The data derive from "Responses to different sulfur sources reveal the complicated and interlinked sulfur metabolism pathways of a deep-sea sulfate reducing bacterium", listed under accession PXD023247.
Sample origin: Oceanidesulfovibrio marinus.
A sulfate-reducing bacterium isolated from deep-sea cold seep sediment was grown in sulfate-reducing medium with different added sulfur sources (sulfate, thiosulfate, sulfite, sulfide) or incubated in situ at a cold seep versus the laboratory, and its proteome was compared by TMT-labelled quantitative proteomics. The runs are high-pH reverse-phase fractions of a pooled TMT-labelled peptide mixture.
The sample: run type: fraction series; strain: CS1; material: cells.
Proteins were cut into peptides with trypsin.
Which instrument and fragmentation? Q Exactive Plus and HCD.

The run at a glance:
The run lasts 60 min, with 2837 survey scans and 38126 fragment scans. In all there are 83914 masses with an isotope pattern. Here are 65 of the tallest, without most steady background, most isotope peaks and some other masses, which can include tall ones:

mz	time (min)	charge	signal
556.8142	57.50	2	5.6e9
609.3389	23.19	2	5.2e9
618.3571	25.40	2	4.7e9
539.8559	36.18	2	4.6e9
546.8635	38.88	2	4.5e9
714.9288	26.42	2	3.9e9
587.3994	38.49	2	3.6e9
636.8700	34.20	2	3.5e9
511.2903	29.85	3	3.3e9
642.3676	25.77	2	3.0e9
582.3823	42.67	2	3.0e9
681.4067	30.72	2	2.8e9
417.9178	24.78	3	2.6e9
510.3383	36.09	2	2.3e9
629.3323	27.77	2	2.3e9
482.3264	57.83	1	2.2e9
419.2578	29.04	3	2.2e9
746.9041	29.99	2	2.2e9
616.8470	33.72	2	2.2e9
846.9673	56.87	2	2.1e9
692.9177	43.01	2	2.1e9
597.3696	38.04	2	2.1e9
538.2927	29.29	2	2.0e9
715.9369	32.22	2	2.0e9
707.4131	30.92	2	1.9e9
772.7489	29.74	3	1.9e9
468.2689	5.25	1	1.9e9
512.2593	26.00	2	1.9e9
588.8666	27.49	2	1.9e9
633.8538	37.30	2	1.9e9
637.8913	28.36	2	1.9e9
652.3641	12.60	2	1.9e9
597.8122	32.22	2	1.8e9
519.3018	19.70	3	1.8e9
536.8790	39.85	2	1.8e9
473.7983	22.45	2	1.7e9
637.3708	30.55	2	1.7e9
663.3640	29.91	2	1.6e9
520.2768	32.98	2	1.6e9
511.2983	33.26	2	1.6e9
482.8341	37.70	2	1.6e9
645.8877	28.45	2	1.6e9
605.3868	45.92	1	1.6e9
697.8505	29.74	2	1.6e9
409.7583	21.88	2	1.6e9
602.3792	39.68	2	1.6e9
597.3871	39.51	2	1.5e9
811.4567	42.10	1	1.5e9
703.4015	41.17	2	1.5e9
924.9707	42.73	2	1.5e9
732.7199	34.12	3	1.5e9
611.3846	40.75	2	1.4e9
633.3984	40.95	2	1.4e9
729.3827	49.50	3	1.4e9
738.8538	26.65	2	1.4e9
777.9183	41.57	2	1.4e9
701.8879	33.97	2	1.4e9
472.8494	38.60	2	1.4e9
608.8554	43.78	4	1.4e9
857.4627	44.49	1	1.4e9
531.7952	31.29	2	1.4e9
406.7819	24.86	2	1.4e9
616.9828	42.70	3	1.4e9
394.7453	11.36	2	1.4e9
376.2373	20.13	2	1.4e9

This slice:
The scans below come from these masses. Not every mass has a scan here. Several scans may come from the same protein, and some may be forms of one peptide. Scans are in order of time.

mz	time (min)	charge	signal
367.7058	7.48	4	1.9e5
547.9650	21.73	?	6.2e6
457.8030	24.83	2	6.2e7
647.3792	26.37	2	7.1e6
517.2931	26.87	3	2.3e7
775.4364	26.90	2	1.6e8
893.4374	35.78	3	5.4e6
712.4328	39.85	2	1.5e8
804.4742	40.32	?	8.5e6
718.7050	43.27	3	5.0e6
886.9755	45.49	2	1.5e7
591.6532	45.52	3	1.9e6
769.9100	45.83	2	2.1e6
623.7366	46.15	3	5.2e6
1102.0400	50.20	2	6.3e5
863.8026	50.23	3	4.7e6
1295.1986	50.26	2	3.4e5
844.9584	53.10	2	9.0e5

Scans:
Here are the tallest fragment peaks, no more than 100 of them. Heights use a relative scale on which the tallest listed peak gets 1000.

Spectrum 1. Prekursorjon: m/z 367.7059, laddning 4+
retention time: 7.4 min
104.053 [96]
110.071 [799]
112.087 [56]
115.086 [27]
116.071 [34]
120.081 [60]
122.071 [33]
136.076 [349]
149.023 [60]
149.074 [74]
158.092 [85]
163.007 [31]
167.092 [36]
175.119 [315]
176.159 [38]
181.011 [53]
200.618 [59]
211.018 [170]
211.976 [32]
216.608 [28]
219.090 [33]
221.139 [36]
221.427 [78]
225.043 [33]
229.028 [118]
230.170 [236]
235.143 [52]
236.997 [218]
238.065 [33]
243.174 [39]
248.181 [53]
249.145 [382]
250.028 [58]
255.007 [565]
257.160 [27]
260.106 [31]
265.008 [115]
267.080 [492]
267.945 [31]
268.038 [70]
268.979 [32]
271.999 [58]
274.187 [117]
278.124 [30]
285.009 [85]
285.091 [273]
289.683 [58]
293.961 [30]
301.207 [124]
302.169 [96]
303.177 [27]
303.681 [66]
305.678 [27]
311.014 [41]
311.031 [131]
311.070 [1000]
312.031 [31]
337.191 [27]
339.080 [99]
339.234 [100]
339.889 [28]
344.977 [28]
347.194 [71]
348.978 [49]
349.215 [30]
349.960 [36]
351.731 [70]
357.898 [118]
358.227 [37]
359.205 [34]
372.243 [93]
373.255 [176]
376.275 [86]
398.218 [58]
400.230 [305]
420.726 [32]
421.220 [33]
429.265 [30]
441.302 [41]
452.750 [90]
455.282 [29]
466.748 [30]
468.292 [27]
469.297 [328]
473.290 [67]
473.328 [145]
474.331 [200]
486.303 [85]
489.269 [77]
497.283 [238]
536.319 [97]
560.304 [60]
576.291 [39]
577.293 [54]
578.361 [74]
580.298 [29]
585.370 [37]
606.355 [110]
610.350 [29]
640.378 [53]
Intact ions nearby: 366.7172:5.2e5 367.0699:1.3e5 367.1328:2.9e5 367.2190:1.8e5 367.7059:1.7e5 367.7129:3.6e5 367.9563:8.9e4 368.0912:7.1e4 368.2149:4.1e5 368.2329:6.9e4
Matched peaks: 175.119 y1 | 274.187 y2 | 373.255 y3 | 536.319 y4 | 337.191 y5++ | 301.207 b1 | 372.243 b2 | 473.290 b3 | 610.350 b4 | 305.678 b4++ | 398.218 b6++ | 466.748 b7++ | 158.092 y1-NH3 | 257.160 y2-NH3 | 421.220 y7-NH3++ | 455.282 b3-H2O | 110.071 imm H | 112.087 imm R-NH3 | 136.076 imm Y | 230.170 whole tag
Possible peptides:
1. (tmt)-AATHQGHYVVR 99%
Source protein: NAD(P)/FAD-dependent oxidoreductase (E8L03_06070, A0ABX6NKQ7)

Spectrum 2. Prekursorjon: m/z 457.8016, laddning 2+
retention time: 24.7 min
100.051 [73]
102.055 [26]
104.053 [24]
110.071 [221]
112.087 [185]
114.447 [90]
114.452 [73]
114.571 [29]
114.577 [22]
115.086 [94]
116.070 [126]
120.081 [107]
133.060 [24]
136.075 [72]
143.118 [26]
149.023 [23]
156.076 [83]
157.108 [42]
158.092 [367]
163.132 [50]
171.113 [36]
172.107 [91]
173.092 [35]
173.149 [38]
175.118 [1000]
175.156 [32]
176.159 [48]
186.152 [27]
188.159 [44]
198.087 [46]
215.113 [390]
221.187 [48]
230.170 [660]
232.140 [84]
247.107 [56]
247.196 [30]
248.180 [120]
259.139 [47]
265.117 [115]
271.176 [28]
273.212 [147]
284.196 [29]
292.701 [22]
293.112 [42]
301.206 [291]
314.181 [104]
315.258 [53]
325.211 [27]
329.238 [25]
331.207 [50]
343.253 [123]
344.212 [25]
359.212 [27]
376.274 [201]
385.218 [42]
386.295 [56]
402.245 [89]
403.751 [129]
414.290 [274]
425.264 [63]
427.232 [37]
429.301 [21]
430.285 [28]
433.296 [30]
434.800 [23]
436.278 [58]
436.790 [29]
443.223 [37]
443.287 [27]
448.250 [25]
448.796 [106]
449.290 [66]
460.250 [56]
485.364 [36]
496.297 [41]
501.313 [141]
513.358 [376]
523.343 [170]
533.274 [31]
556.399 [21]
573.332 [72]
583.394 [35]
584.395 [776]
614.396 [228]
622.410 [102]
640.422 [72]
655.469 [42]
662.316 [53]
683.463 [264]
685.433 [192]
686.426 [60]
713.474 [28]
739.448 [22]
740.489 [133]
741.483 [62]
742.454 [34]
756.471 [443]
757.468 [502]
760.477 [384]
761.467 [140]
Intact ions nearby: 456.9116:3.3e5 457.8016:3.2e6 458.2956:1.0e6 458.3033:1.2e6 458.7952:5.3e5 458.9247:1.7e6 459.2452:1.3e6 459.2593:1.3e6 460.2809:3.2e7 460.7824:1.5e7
Matched peaks: 175.118 y1 | 232.140 y2 | 331.207 y3 | 402.245 y4 | 501.313 y5 | 614.396 y6 | 301.206 b1 | 414.290 b2 | 513.358 b3 | 584.395 b4 | 683.463 b5 | 740.489 b6 | 157.108 y1-H2O | 158.092 y1-NH3 | 215.113 y2-NH3 | 314.181 y3-NH3 | 385.218 y4-NH3 | 273.212 a1 | 386.295 a2 | 485.364 a3 | 556.399 a4 | 655.469 a5 | 448.796 precursor-H2O++ | 449.290 precursor-NH3++ | 143.118 int. VA-CO | 171.113 int. VA | 284.196 int. LVA | 112.087 imm R-NH3 | 230.170 whole tag
Possible peptides:
1. (tmt)-ALVAVGR 99%
Source protein: NAD(P)/FAD-dependent oxidoreductase (E8L03_06070, A0ABX6NKQ7)

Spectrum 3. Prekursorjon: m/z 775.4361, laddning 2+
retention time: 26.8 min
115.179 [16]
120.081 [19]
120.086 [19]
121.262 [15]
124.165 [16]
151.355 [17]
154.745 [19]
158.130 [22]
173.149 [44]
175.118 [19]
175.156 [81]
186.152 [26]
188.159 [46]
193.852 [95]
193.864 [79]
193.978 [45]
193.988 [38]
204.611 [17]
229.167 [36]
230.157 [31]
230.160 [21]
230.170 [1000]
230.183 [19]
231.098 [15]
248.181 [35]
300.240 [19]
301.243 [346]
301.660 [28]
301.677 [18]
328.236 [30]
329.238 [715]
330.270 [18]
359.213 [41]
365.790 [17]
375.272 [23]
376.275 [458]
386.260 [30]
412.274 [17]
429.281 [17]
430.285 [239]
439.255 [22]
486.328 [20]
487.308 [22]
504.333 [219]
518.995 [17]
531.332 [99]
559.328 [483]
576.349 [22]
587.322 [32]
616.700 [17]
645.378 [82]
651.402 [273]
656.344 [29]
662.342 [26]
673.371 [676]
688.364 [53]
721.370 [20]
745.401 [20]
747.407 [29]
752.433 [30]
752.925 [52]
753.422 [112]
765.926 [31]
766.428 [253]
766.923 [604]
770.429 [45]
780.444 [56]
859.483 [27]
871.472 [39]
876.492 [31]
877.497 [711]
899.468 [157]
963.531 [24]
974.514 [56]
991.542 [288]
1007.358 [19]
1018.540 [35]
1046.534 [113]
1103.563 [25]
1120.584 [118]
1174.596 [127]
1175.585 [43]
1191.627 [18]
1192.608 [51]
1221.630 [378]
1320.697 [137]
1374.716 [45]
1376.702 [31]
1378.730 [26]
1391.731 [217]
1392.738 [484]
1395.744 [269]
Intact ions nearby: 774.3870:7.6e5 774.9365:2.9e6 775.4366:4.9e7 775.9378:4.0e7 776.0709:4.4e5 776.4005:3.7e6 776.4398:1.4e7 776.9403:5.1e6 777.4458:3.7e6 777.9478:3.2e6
Matched peaks: 376.275 y1 | 504.333 y2 | 651.402 y3 | 780.444 y4 | 877.497 y5 | 439.255 y5++ | 991.542 y6 | 1120.584 y7 | 1221.630 y8 | 329.238 b1 | 430.285 b2 | 559.328 b3 | 673.371 b4 | 770.429 b5 | 899.468 b6 | 1046.534 b7 | 1174.596 b8 | 487.308 y2-NH3 | 859.483 y5-H2O | 974.514 y6-NH3 | 1103.563 y7-NH3 | 412.274 b2-H2O | 656.344 b4-NH3 | 301.243 a1 | 531.332 a3 | 645.378 a4 | 871.472 a6 | 1018.540 a7 | 766.428 precursor-H2O++ | 766.923 precursor-NH3++ | 231.098 int. TE | 120.081 imm F | 230.170 whole tag
Possible peptides:
1. (tmt)-VTENPEFQK(tmt) 99%
Source protein: Tripartite tricarboxylate transporter substrate binding protein (DQK91_20505, A0A6P1ZAL9)

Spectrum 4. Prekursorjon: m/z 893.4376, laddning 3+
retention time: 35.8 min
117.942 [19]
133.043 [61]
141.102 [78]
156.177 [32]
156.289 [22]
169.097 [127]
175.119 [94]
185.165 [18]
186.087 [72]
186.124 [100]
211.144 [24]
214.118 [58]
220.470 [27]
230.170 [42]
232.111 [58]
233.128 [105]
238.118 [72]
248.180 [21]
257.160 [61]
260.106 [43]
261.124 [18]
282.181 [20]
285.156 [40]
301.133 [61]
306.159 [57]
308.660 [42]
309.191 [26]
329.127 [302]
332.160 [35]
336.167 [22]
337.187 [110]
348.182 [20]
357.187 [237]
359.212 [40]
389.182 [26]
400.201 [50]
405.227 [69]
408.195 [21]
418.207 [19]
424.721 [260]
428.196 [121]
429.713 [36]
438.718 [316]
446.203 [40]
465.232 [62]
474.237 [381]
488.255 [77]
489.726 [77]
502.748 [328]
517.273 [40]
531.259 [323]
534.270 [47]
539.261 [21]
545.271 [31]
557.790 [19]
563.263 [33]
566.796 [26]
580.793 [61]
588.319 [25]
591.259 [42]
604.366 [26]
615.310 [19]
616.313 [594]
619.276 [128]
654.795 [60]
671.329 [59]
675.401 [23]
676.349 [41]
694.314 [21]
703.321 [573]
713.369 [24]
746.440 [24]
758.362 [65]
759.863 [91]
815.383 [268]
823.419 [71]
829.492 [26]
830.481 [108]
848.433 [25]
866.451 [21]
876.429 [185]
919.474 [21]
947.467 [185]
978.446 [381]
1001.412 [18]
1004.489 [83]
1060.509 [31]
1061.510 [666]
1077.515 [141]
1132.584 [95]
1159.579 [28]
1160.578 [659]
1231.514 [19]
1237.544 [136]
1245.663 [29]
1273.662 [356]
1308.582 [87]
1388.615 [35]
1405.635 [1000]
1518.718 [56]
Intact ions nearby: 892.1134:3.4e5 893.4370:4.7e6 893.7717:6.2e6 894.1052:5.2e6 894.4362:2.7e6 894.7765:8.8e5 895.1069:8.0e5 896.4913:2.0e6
Matched peaks: 175.119 y1 | 306.159 y2 | 405.227 y3 | 534.270 y4 | 671.329 y5 | 336.167 y5++ | 758.362 y6 | 815.383 y7 | 408.195 y7++ | 978.446 y8 | 489.726 y8++ | 1077.515 y9 | 539.261 y9++ | 1237.544 y10 | 619.276 y10++ | 1308.582 y11 | 654.795 y11++ | 1405.635 y12 | 703.321 y12++ | 1518.718 y13 | 759.863 y13++ | 359.212 b1 | 488.255 b2 | 616.313 b3 | 713.369 b4 | 876.429 b5 | 947.467 b6 | 1004.489 b7 | 1061.510 b8 | 1160.578 b9 | 1273.662 b10 | 1388.615 y12-NH3 | 694.314 y12-H2O++ | 588.319 a3 | 848.433 a5 | 919.474 a6 | 1132.584 a9 | 1245.663 a10 | 141.102 int. PA-CO | 169.097 int. PA | 186.087 int. AGG | 211.144 int. IP | 214.118 int. GGV | 232.111 int. C(cam)V-CO | 233.128 int. PY-CO | 260.106 int. C(cam)V | 261.124 int. PY | 282.181 int. IPA | 285.156 int. AGGV | 329.127 int. PAC(cam) | 332.160 int. PYA | 389.182 int. QPY | 428.196 int. PAC(cam)V | 446.203 int. PYAGG | 545.271 int. PYAGGV | 591.259 int. PAC(cam)VY | 133.043 imm C(cam) | 230.170 whole tag
Possible peptides:
1. (tmt)-EEQPYAGGVIPAC(cam)VYGSHEVMR 99%
Source protein: NAD(P)/FAD-dependent oxidoreductase (E8L03_06070, A0ABX6NKQ7)

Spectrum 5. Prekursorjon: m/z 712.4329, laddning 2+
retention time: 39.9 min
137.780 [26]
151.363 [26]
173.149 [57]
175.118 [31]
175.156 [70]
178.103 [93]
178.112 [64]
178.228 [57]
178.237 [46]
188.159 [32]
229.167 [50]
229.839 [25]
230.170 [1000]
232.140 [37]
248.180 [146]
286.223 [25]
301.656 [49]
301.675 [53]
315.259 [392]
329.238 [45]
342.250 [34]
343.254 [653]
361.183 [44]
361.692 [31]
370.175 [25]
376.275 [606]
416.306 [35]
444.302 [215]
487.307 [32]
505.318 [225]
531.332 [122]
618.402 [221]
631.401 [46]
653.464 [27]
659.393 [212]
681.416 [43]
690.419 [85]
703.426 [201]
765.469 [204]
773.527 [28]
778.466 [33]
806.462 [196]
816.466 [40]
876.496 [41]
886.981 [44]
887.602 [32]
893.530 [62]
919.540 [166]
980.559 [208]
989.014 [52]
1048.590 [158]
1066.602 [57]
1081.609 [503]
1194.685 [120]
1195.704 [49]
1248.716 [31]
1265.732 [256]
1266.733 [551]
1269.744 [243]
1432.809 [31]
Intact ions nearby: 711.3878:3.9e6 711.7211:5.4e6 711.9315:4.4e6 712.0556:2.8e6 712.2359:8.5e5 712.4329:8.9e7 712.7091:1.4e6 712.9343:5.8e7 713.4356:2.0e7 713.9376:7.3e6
Matched peaks: 376.275 y1 | 505.318 y2 | 618.402 y3 | 765.469 y4 | 893.530 y5 | 980.559 y6 | 1081.609 y7 | 343.254 b1 | 444.302 b2 | 531.332 b3 | 659.393 b4 | 806.462 b5 | 919.540 b6 | 1048.590 b7 | 487.307 y2-H2O | 876.496 y5-NH3 | 315.259 a1 | 416.306 a2 | 631.401 a4 | 778.466 a5 | 703.426 precursor-H2O++ | 230.170 whole tag
Possible peptides:
1. (tmt)-ITSQFLEK(tmt) 99%
Source protein: Tripartite tricarboxylate transporter substrate binding protein (DQK91_20505, A0A6P1ZAL9)

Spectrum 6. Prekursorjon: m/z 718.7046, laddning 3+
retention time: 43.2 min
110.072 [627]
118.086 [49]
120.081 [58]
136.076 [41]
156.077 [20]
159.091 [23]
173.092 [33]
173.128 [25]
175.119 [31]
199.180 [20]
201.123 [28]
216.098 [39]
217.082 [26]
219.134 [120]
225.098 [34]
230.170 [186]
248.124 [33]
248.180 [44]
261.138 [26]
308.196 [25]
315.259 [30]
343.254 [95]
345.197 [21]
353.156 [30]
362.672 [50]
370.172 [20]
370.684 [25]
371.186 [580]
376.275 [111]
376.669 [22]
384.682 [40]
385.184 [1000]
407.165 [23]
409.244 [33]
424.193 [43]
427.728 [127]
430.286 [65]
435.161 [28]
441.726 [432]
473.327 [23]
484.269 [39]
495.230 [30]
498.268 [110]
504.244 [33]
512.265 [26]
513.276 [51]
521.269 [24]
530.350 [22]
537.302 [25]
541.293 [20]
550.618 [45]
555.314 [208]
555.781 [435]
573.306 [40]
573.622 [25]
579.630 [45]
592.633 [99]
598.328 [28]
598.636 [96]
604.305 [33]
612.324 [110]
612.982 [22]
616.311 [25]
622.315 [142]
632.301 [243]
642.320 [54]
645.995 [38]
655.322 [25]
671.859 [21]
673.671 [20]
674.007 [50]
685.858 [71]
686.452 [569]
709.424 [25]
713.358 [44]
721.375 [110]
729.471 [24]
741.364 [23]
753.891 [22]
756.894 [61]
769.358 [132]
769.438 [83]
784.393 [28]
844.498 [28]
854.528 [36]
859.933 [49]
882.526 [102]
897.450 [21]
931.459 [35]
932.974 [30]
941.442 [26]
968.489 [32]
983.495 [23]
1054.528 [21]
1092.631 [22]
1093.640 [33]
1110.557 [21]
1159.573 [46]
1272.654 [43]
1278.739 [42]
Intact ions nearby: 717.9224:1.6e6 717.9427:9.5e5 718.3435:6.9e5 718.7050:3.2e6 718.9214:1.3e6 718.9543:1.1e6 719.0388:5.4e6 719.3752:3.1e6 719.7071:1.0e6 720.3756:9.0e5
Matched peaks: 118.086 y1 | 219.134 y2 | 642.320 y7 | 713.358 y8 | 784.393 y9 | 931.459 y10 | 1159.573 y12 | 1272.654 y13 | 504.244 b2 | 632.301 b3 | 769.358 b4 | 385.184 b4++ | 441.726 b5++ | 498.268 b6++ | 1110.557 b7 | 555.781 b7++ | 612.324 b8++ | 685.858 b9++ | 721.375 b10++ | 756.894 b11++ | 897.450 b14++ | 932.974 b15++ | 968.489 b16++ | 201.123 y2-H2O | 376.669 b4-NH3++ | 859.933 b13-H2O++ | 604.305 a3 | 741.364 a4 | 173.092 int. AT | 216.098 int. SGA | 225.098 int. HS | 353.156 int. AHSG | 110.072 imm H | 120.081 imm F | 230.170 whole tag
Possible peptides:
1. (tmt)-NC(cam)QHLIDLFAAHSGAATV 99%
Source protein: Glycosyltransferase family 4 protein (E8L03_00120, A0ABX6N9Z7)

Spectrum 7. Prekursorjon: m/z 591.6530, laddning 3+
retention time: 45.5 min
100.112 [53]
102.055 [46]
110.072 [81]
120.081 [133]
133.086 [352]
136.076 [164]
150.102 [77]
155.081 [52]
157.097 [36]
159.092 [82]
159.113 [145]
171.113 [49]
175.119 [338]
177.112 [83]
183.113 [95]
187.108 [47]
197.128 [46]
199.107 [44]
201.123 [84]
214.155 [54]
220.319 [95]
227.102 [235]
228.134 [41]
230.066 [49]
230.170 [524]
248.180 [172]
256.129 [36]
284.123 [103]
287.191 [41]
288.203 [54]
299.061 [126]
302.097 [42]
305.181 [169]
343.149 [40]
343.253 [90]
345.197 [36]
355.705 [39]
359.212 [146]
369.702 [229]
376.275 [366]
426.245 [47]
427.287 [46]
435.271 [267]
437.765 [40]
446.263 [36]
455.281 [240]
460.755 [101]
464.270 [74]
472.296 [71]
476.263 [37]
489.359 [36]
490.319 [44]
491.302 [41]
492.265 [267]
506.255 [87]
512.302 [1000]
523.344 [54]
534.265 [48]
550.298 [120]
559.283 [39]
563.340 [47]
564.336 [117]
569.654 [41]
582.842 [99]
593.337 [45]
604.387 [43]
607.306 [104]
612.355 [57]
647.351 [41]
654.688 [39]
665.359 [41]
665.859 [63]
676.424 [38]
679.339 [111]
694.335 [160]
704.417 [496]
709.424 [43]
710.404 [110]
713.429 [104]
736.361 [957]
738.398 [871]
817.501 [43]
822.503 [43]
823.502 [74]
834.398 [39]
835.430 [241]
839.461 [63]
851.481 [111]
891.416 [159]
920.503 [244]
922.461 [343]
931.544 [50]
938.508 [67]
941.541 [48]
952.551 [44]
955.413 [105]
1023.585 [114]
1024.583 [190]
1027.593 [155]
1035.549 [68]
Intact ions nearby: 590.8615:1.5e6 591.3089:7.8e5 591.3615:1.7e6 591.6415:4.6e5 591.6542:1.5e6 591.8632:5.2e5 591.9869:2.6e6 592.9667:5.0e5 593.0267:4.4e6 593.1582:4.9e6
Matched peaks: 175.119 y1 | 288.203 y2 | 435.271 y3 | 550.298 y4 | 679.339 y5 | 736.361 y6 | 835.430 y7 | 922.461 y8 | 1035.549 y9 | 287.191 b1 | 455.281 b3 | 512.302 b4 | 738.398 b6 | 851.481 b7 | 938.508 b8 | 920.503 b8-H2O | 427.287 a3 | 710.404 a6 | 284.123 int. GPE | 302.097 int. GED | 102.055 imm E | 120.081 imm F | 230.170 whole tag
Possible peptides:
1. (tmt)-GPAGPELSVGEDFLR 99%
Source protein: Spermidine synthase (E8L03_12515, A0ABX6NGE9)
Looks chimeric with: (tmt)-FDVIIGGM(ox)STTTER, charge 3, m/z 591.31; its peaks: 492.265 b2 | 506.255 y4 | 607.306 y5 | 694.335 y6 | 704.417 b4 | 817.501 b5 | 931.544 b7 | 955.413 y9

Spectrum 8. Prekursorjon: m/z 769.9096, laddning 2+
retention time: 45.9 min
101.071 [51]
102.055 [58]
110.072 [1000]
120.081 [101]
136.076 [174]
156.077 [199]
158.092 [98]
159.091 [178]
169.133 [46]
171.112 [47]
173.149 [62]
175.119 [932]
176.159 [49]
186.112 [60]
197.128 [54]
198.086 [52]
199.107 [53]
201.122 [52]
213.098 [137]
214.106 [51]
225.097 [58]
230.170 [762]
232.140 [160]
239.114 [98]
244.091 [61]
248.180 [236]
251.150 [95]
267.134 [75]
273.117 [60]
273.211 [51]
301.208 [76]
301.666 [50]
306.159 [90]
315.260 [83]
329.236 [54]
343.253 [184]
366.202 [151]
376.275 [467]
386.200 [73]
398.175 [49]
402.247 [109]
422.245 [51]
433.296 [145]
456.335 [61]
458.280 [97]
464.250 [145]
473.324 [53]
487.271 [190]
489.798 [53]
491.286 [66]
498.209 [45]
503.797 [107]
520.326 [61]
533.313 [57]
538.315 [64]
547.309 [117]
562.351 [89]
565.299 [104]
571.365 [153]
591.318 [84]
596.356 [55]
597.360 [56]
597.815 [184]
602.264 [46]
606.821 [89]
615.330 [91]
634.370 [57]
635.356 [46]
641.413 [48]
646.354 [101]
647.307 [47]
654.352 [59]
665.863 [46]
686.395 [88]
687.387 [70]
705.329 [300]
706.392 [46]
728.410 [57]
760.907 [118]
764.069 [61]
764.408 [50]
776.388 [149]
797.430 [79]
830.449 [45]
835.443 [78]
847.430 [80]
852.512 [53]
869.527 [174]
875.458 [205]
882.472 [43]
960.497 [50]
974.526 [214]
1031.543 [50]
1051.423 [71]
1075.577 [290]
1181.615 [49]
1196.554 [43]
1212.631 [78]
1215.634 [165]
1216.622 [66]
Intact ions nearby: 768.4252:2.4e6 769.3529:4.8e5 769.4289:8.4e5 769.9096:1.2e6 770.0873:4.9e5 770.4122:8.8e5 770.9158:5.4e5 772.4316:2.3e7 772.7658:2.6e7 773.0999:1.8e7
Matched peaks: 175.119 y1 | 498.209 y3 | 1196.554 y9 | 343.253 b1 | 458.280 b2 | 571.365 b3 | 158.092 y1-NH3 | 315.260 a1 | 760.907 precursor-H2O++ | 102.055 imm E | 136.076 imm Y | 230.170 whole tag
Possible peptides:
1. (tmt)-IDIELVEYC(cam)R 40%
Source protein: Probable GTP-binding protein EngB (engB, A0ABX6NBX5), if the peptide is right

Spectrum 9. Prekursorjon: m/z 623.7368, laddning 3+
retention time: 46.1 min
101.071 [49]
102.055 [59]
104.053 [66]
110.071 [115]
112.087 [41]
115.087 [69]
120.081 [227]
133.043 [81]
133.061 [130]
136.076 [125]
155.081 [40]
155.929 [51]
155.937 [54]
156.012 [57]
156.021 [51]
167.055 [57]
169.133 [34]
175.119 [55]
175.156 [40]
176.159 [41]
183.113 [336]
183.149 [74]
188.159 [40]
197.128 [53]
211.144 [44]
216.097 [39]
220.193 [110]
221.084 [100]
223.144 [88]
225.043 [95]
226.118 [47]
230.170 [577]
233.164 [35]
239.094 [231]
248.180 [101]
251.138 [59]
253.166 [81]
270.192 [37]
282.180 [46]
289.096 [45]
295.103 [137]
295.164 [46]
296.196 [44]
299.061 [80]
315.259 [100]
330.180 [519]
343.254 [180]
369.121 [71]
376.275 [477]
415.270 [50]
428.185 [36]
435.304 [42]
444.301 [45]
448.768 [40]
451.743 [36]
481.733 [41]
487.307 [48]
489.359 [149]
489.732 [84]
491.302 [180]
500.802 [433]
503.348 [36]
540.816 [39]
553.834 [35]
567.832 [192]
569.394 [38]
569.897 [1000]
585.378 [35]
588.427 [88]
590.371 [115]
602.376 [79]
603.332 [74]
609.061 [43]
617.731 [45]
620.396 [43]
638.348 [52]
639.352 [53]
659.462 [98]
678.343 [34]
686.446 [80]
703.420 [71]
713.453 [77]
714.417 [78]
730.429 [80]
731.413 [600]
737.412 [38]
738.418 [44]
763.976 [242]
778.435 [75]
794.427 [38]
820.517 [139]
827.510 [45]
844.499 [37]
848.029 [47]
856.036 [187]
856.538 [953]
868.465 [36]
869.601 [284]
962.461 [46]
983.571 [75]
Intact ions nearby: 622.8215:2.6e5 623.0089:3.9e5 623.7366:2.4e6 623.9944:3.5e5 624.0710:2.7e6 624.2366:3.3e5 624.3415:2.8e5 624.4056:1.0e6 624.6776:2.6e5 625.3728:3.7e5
Matched peaks: 376.275 y1 | 489.359 y2 | 588.427 y3 | 659.462 y4 | 869.601 y6 | 435.304 y6++ | 569.897 y8++ | 713.453 y11++ | 763.976 y12++ | 343.254 b1 | 444.301 b2 | 602.376 b4 | 731.413 b5 | 844.499 b6 | 500.802 b7++ | 983.571 b7-NH3 | 540.816 b8-NH3++ | 315.259 a1 | 703.420 a5 | 617.731 precursor-H2O+++ | 282.180 int. PLA | 102.055 imm E | 112.087 imm R-NH3 | 230.170 whole tag
Possible peptides:
1. (tmt)-LTSAEIRPLAVLK(tmt) 99%
Source protein: Uncharacterized protein (E8L03_00425, A0ABX6NA57)

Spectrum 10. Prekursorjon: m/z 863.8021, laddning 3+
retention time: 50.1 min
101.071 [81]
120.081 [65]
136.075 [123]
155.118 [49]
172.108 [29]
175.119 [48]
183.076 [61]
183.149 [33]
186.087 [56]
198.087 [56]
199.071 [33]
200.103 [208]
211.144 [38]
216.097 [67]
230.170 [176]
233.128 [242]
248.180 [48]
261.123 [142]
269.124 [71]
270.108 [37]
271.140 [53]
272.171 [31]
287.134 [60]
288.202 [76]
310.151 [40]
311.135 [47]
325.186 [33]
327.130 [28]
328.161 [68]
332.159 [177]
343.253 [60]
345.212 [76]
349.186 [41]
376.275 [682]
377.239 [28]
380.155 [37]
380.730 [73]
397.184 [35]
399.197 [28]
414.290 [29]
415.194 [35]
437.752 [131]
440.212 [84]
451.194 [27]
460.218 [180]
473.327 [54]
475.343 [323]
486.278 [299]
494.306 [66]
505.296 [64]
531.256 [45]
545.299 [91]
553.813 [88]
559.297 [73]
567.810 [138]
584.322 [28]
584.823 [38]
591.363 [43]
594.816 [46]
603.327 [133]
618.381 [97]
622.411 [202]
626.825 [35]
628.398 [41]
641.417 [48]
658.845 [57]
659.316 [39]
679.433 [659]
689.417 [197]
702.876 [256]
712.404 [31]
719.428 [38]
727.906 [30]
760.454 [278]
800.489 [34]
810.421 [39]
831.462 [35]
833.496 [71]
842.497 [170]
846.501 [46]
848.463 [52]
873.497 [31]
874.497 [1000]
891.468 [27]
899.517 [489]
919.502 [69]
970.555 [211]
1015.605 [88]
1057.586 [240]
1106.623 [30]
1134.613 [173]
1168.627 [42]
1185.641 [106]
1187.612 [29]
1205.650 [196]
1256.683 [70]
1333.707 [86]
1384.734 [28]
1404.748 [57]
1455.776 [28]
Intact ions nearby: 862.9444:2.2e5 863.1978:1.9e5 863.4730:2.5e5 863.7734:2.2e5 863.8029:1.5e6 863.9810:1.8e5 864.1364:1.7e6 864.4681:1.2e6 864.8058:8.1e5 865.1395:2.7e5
Matched peaks: 376.275 y1 | 475.343 y2 | 622.411 y3 | 679.433 y4 | 842.497 y5 | 899.517 y6 | 970.555 y7 | 1057.586 y8 | 1185.641 y9 | 1256.683 y10 | 1384.734 y11 | 1455.776 y12 | 377.239 b1 | 505.296 b2 | 618.381 b3 | 689.417 b4 | 760.454 b5 | 874.497 b6 | 1134.613 b8 | 1205.650 b9 | 1333.707 b10 | 1404.748 b11 | 1168.627 y9-NH3 | 584.322 y9-H2O++ | 846.501 a6 | 1106.623 a8 | 172.108 int. AQ-CO | 186.087 int. AN | 198.087 int. QS-H2O | 200.103 int. AQ | 216.097 int. QS | 233.128 int. PY-CO | 261.123 int. PY | 269.124 int. AQS-H2O | 271.140 int. AQA | 287.134 int. AQS | 328.161 int. QAQ | 332.159 int. PYA | 399.197 int. AQAQ | 415.194 int. QAQS | 460.218 int. PYAQ | 531.256 int. PYAQA | 659.316 int. PYAQAQ | 101.071 imm Q | 120.081 imm F | 136.075 imm Y | 230.170 whole tag | 584.823 y9-H2O++ iso1
Possible peptides:
1. (tmt)-FQLAANPYAQAQSAGYGFVK(tmt) 99%
Source protein: NAD(P)/FAD-dependent oxidoreductase (E8L03_06070, A0ABX6NKQ7)

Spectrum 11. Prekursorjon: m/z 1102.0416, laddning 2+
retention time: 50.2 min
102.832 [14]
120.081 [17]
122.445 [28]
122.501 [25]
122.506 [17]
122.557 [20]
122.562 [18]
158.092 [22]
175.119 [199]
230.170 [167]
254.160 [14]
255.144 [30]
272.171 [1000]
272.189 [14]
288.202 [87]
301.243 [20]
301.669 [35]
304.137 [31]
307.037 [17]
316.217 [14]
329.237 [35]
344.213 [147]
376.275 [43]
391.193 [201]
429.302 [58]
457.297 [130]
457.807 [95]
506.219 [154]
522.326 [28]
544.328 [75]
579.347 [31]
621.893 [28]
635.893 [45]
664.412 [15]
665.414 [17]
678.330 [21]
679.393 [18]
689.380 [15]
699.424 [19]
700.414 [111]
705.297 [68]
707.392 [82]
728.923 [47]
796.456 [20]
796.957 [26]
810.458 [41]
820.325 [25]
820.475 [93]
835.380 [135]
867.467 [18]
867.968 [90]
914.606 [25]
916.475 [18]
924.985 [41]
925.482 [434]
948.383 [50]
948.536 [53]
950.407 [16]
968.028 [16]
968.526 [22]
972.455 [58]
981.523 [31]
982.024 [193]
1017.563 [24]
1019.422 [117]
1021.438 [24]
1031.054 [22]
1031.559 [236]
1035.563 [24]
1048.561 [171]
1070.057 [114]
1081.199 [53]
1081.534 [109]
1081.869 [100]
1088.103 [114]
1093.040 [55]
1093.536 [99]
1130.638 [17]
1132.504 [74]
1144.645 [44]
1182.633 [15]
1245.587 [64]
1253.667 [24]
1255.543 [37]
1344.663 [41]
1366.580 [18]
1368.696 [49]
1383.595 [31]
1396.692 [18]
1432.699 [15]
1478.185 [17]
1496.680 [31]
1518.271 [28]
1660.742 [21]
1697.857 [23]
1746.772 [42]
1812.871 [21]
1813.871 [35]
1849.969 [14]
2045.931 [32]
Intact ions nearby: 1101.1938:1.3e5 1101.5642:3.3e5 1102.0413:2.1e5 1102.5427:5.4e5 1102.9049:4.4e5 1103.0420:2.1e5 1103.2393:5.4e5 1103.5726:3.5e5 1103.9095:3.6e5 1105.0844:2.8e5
Matched peaks: 175.119 y1 | 391.193 y3 | 506.219 y4 | 835.380 y7 | 950.407 y8 | 1021.438 y9 | 1255.543 y11 | 1383.595 y12 | 1496.680 y13 | 1746.772 y15 | 344.213 b1 | 457.297 b2 | 544.328 b3 | 707.392 b4 | 820.475 b5 | 948.536 b6 | 1035.563 b7 | 1182.633 b8 | 1253.667 b9 | 1368.696 b10 | 1697.857 b13 | 1812.871 b14 | 158.092 y1-NH3 | 1366.580 y12-NH3 | 689.380 b4-H2O | 1017.563 b7-H2O | 316.217 a1 | 429.302 a2 | 679.393 a4 | 1093.040 precursor-H2O++ | 1093.536 precursor-NH3++ | 120.081 imm F | 230.170 whole tag | 1813.871 b14 iso1
Possible peptides:
1. (tmt)-NISYIQSFADTLDDSER 99%
Source protein: Glycosyltransferase family 4 protein (E8L03_00120, A0ABX6N9Z7)

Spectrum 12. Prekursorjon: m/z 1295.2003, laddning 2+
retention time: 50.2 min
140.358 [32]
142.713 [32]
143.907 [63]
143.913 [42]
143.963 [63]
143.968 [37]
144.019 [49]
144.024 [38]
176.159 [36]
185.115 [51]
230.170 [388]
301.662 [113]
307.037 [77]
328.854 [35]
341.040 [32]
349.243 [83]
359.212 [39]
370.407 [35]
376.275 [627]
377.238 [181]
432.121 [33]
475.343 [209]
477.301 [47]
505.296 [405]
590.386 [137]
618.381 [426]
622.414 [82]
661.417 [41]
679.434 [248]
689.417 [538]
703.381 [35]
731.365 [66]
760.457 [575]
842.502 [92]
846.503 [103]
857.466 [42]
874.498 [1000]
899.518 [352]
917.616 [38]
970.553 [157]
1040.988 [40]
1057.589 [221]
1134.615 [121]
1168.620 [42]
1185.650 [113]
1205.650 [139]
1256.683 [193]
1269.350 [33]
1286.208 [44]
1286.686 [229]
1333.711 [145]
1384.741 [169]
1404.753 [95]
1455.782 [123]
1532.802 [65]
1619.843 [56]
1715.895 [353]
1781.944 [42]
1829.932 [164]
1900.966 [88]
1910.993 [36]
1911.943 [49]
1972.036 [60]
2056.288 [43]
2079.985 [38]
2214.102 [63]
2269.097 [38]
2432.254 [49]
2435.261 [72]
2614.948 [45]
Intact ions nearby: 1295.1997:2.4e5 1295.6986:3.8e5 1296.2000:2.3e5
The same neutral mass as scan 10, in a different charge state and at about the same time. Shared peaks include scan 10's y5, y6, y7, y8, y9, y10, y11 and y12.
Matched peaks: 376.275 y1 | 475.343 y2 | 622.414 y3 | 679.434 y4 | 842.502 y5 | 899.518 y6 | 970.553 y7 | 1057.589 y8 | 1185.650 y9 | 1256.683 y10 | 1384.741 y11 | 1455.782 y12 | 1715.895 y14 | 1829.932 y15 | 1900.966 y16 | 377.238 b1 | 505.296 b2 | 618.381 b3 | 689.417 b4 | 760.457 b5 | 874.498 b6 | 1134.615 b8 | 1205.650 b9 | 1333.711 b10 | 1404.753 b11 | 1532.802 b12 | 1619.843 b13 | 2214.102 b19 | 1168.620 y9-NH3 | 857.466 b6-NH3 | 349.243 a1 | 477.301 a2 | 590.386 a3 | 846.503 a6 | 1286.686 precursor-NH3++ | 230.170 whole tag
Possible peptides:
1. (tmt)-FQLAANPYAQAQSAGYGFVK(tmt) 99%
Source protein: NAD(P)/FAD-dependent oxidoreductase (E8L03_06070, A0ABX6NKQ7)

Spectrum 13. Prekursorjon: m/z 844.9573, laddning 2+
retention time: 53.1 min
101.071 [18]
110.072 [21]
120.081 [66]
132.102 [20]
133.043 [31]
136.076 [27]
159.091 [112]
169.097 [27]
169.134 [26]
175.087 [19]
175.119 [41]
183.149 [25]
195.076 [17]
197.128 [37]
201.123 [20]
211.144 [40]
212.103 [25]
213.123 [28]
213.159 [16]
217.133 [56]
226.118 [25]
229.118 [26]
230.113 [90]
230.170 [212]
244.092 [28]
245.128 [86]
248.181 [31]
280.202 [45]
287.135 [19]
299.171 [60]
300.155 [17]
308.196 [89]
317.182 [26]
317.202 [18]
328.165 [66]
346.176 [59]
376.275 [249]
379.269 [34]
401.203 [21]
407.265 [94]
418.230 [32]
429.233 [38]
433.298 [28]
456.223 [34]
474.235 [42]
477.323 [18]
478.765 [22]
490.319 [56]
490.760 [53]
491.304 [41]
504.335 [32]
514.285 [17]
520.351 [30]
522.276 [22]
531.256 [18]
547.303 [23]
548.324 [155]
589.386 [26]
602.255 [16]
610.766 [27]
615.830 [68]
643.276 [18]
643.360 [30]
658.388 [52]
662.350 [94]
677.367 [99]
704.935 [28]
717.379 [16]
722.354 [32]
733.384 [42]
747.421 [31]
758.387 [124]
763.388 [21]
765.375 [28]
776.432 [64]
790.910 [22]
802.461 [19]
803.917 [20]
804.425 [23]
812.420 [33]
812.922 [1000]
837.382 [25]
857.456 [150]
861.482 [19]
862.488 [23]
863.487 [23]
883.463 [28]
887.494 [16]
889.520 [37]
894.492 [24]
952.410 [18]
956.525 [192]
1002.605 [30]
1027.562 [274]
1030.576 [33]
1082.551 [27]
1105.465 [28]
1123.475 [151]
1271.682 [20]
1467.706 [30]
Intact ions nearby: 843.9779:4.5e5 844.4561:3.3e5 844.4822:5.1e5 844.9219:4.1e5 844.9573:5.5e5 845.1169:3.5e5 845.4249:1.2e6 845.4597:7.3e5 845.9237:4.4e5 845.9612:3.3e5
Matched peaks: 132.102 y1 | 317.182 y3 | 418.230 y4 | 662.350 y6 | 733.384 y7 | 643.360 b4 | 758.387 b5 | 857.456 b6 | 956.525 b7 | 1027.562 b8 | 1271.682 b10 | 299.171 y3-H2O | 300.155 y3-NH3 | 401.203 y4-NH3 | 101.071 imm Q | 120.081 imm F | 230.170 whole tag
Possible peptides:
1. (tmt)-EQGVDVVAPFTQGL 99%
Source protein: Tripartite tricarboxylate transporter substrate binding protein (DQK91_20505, A0A6P1ZAL9)

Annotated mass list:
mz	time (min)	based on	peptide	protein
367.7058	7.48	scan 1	(tmt)-AATHQGHYVVR	NAD(P)/FAD-dependent oxidoreductase (A0ABX6NKQ7)
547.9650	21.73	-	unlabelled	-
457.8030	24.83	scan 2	(tmt)-ALVAVGR	NAD(P)/FAD-dependent oxidoreductase (A0ABX6NKQ7)
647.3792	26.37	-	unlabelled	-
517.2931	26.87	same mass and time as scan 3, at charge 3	(tmt)-VTENPEFQK(tmt)	Tripartite tricarboxylate transporter substrate binding protein (A0A6P1ZAL9)
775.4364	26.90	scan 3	(tmt)-VTENPEFQK(tmt)	Tripartite tricarboxylate transporter substrate binding protein (A0A6P1ZAL9)
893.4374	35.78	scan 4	(tmt)-EEQPYAGGVIPAC(cam)VYGSHEVMR	NAD(P)/FAD-dependent oxidoreductase (A0ABX6NKQ7)
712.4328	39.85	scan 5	(tmt)-ITSQFLEK(tmt)	Tripartite tricarboxylate transporter substrate binding protein (A0A6P1ZAL9)
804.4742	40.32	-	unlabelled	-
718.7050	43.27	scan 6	(tmt)-NC(cam)QHLIDLFAAHSGAATV	Glycosyltransferase family 4 protein (A0ABX6N9Z7)
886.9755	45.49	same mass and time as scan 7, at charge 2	(tmt)-GPAGPELSVGEDFLR	Spermidine synthase (A0ABX6NGE9)
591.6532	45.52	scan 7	(tmt)-GPAGPELSVGEDFLR	Spermidine synthase (A0ABX6NGE9)
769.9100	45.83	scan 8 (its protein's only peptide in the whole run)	(tmt)-IDIELVEYC(cam)R (only a guess)	engB, if the peptide is right (rests on one peptide)
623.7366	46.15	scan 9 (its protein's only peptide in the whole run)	(tmt)-LTSAEIRPLAVLK(tmt)	Uncharacterized protein (A0ABX6NA57) (rests on one peptide)
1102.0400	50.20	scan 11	(tmt)-NISYIQSFADTLDDSER	Glycosyltransferase family 4 protein (A0ABX6N9Z7)
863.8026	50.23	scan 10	(tmt)-FQLAANPYAQAQSAGYGFVK(tmt)	NAD(P)/FAD-dependent oxidoreductase (A0ABX6NKQ7)
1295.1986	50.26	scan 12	(tmt)-FQLAANPYAQAQSAGYGFVK(tmt)	NAD(P)/FAD-dependent oxidoreductase (A0ABX6NKQ7)
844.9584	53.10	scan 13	(tmt)-EQGVDVVAPFTQGL	Tripartite tricarboxylate transporter substrate binding protein (A0A6P1ZAL9)

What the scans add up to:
- Scans 1, 2, 4, 10 and 12: 4 peptides of NAD(P)/FAD-dependent oxidoreductase (E8L03_06070, A0ABX6NKQ7). These scans cover residues 263-269, 318-328, 334-355 and 375-394 of its 458 residues.
- Scans 3, 5 and 13: 3 peptides of Tripartite tricarboxylate transporter substrate binding protein (DQK91_20505, A0A6P1ZAL9). These scans cover residues 52-59, 239-252 and 273-281 of its 318 residues.
- Scans 6 and 11: 2 peptides of Glycosyltransferase family 4 protein (E8L03_00120, A0ABX6N9Z7). These scans cover residues 183-199 and 398-415 of its 415 residues.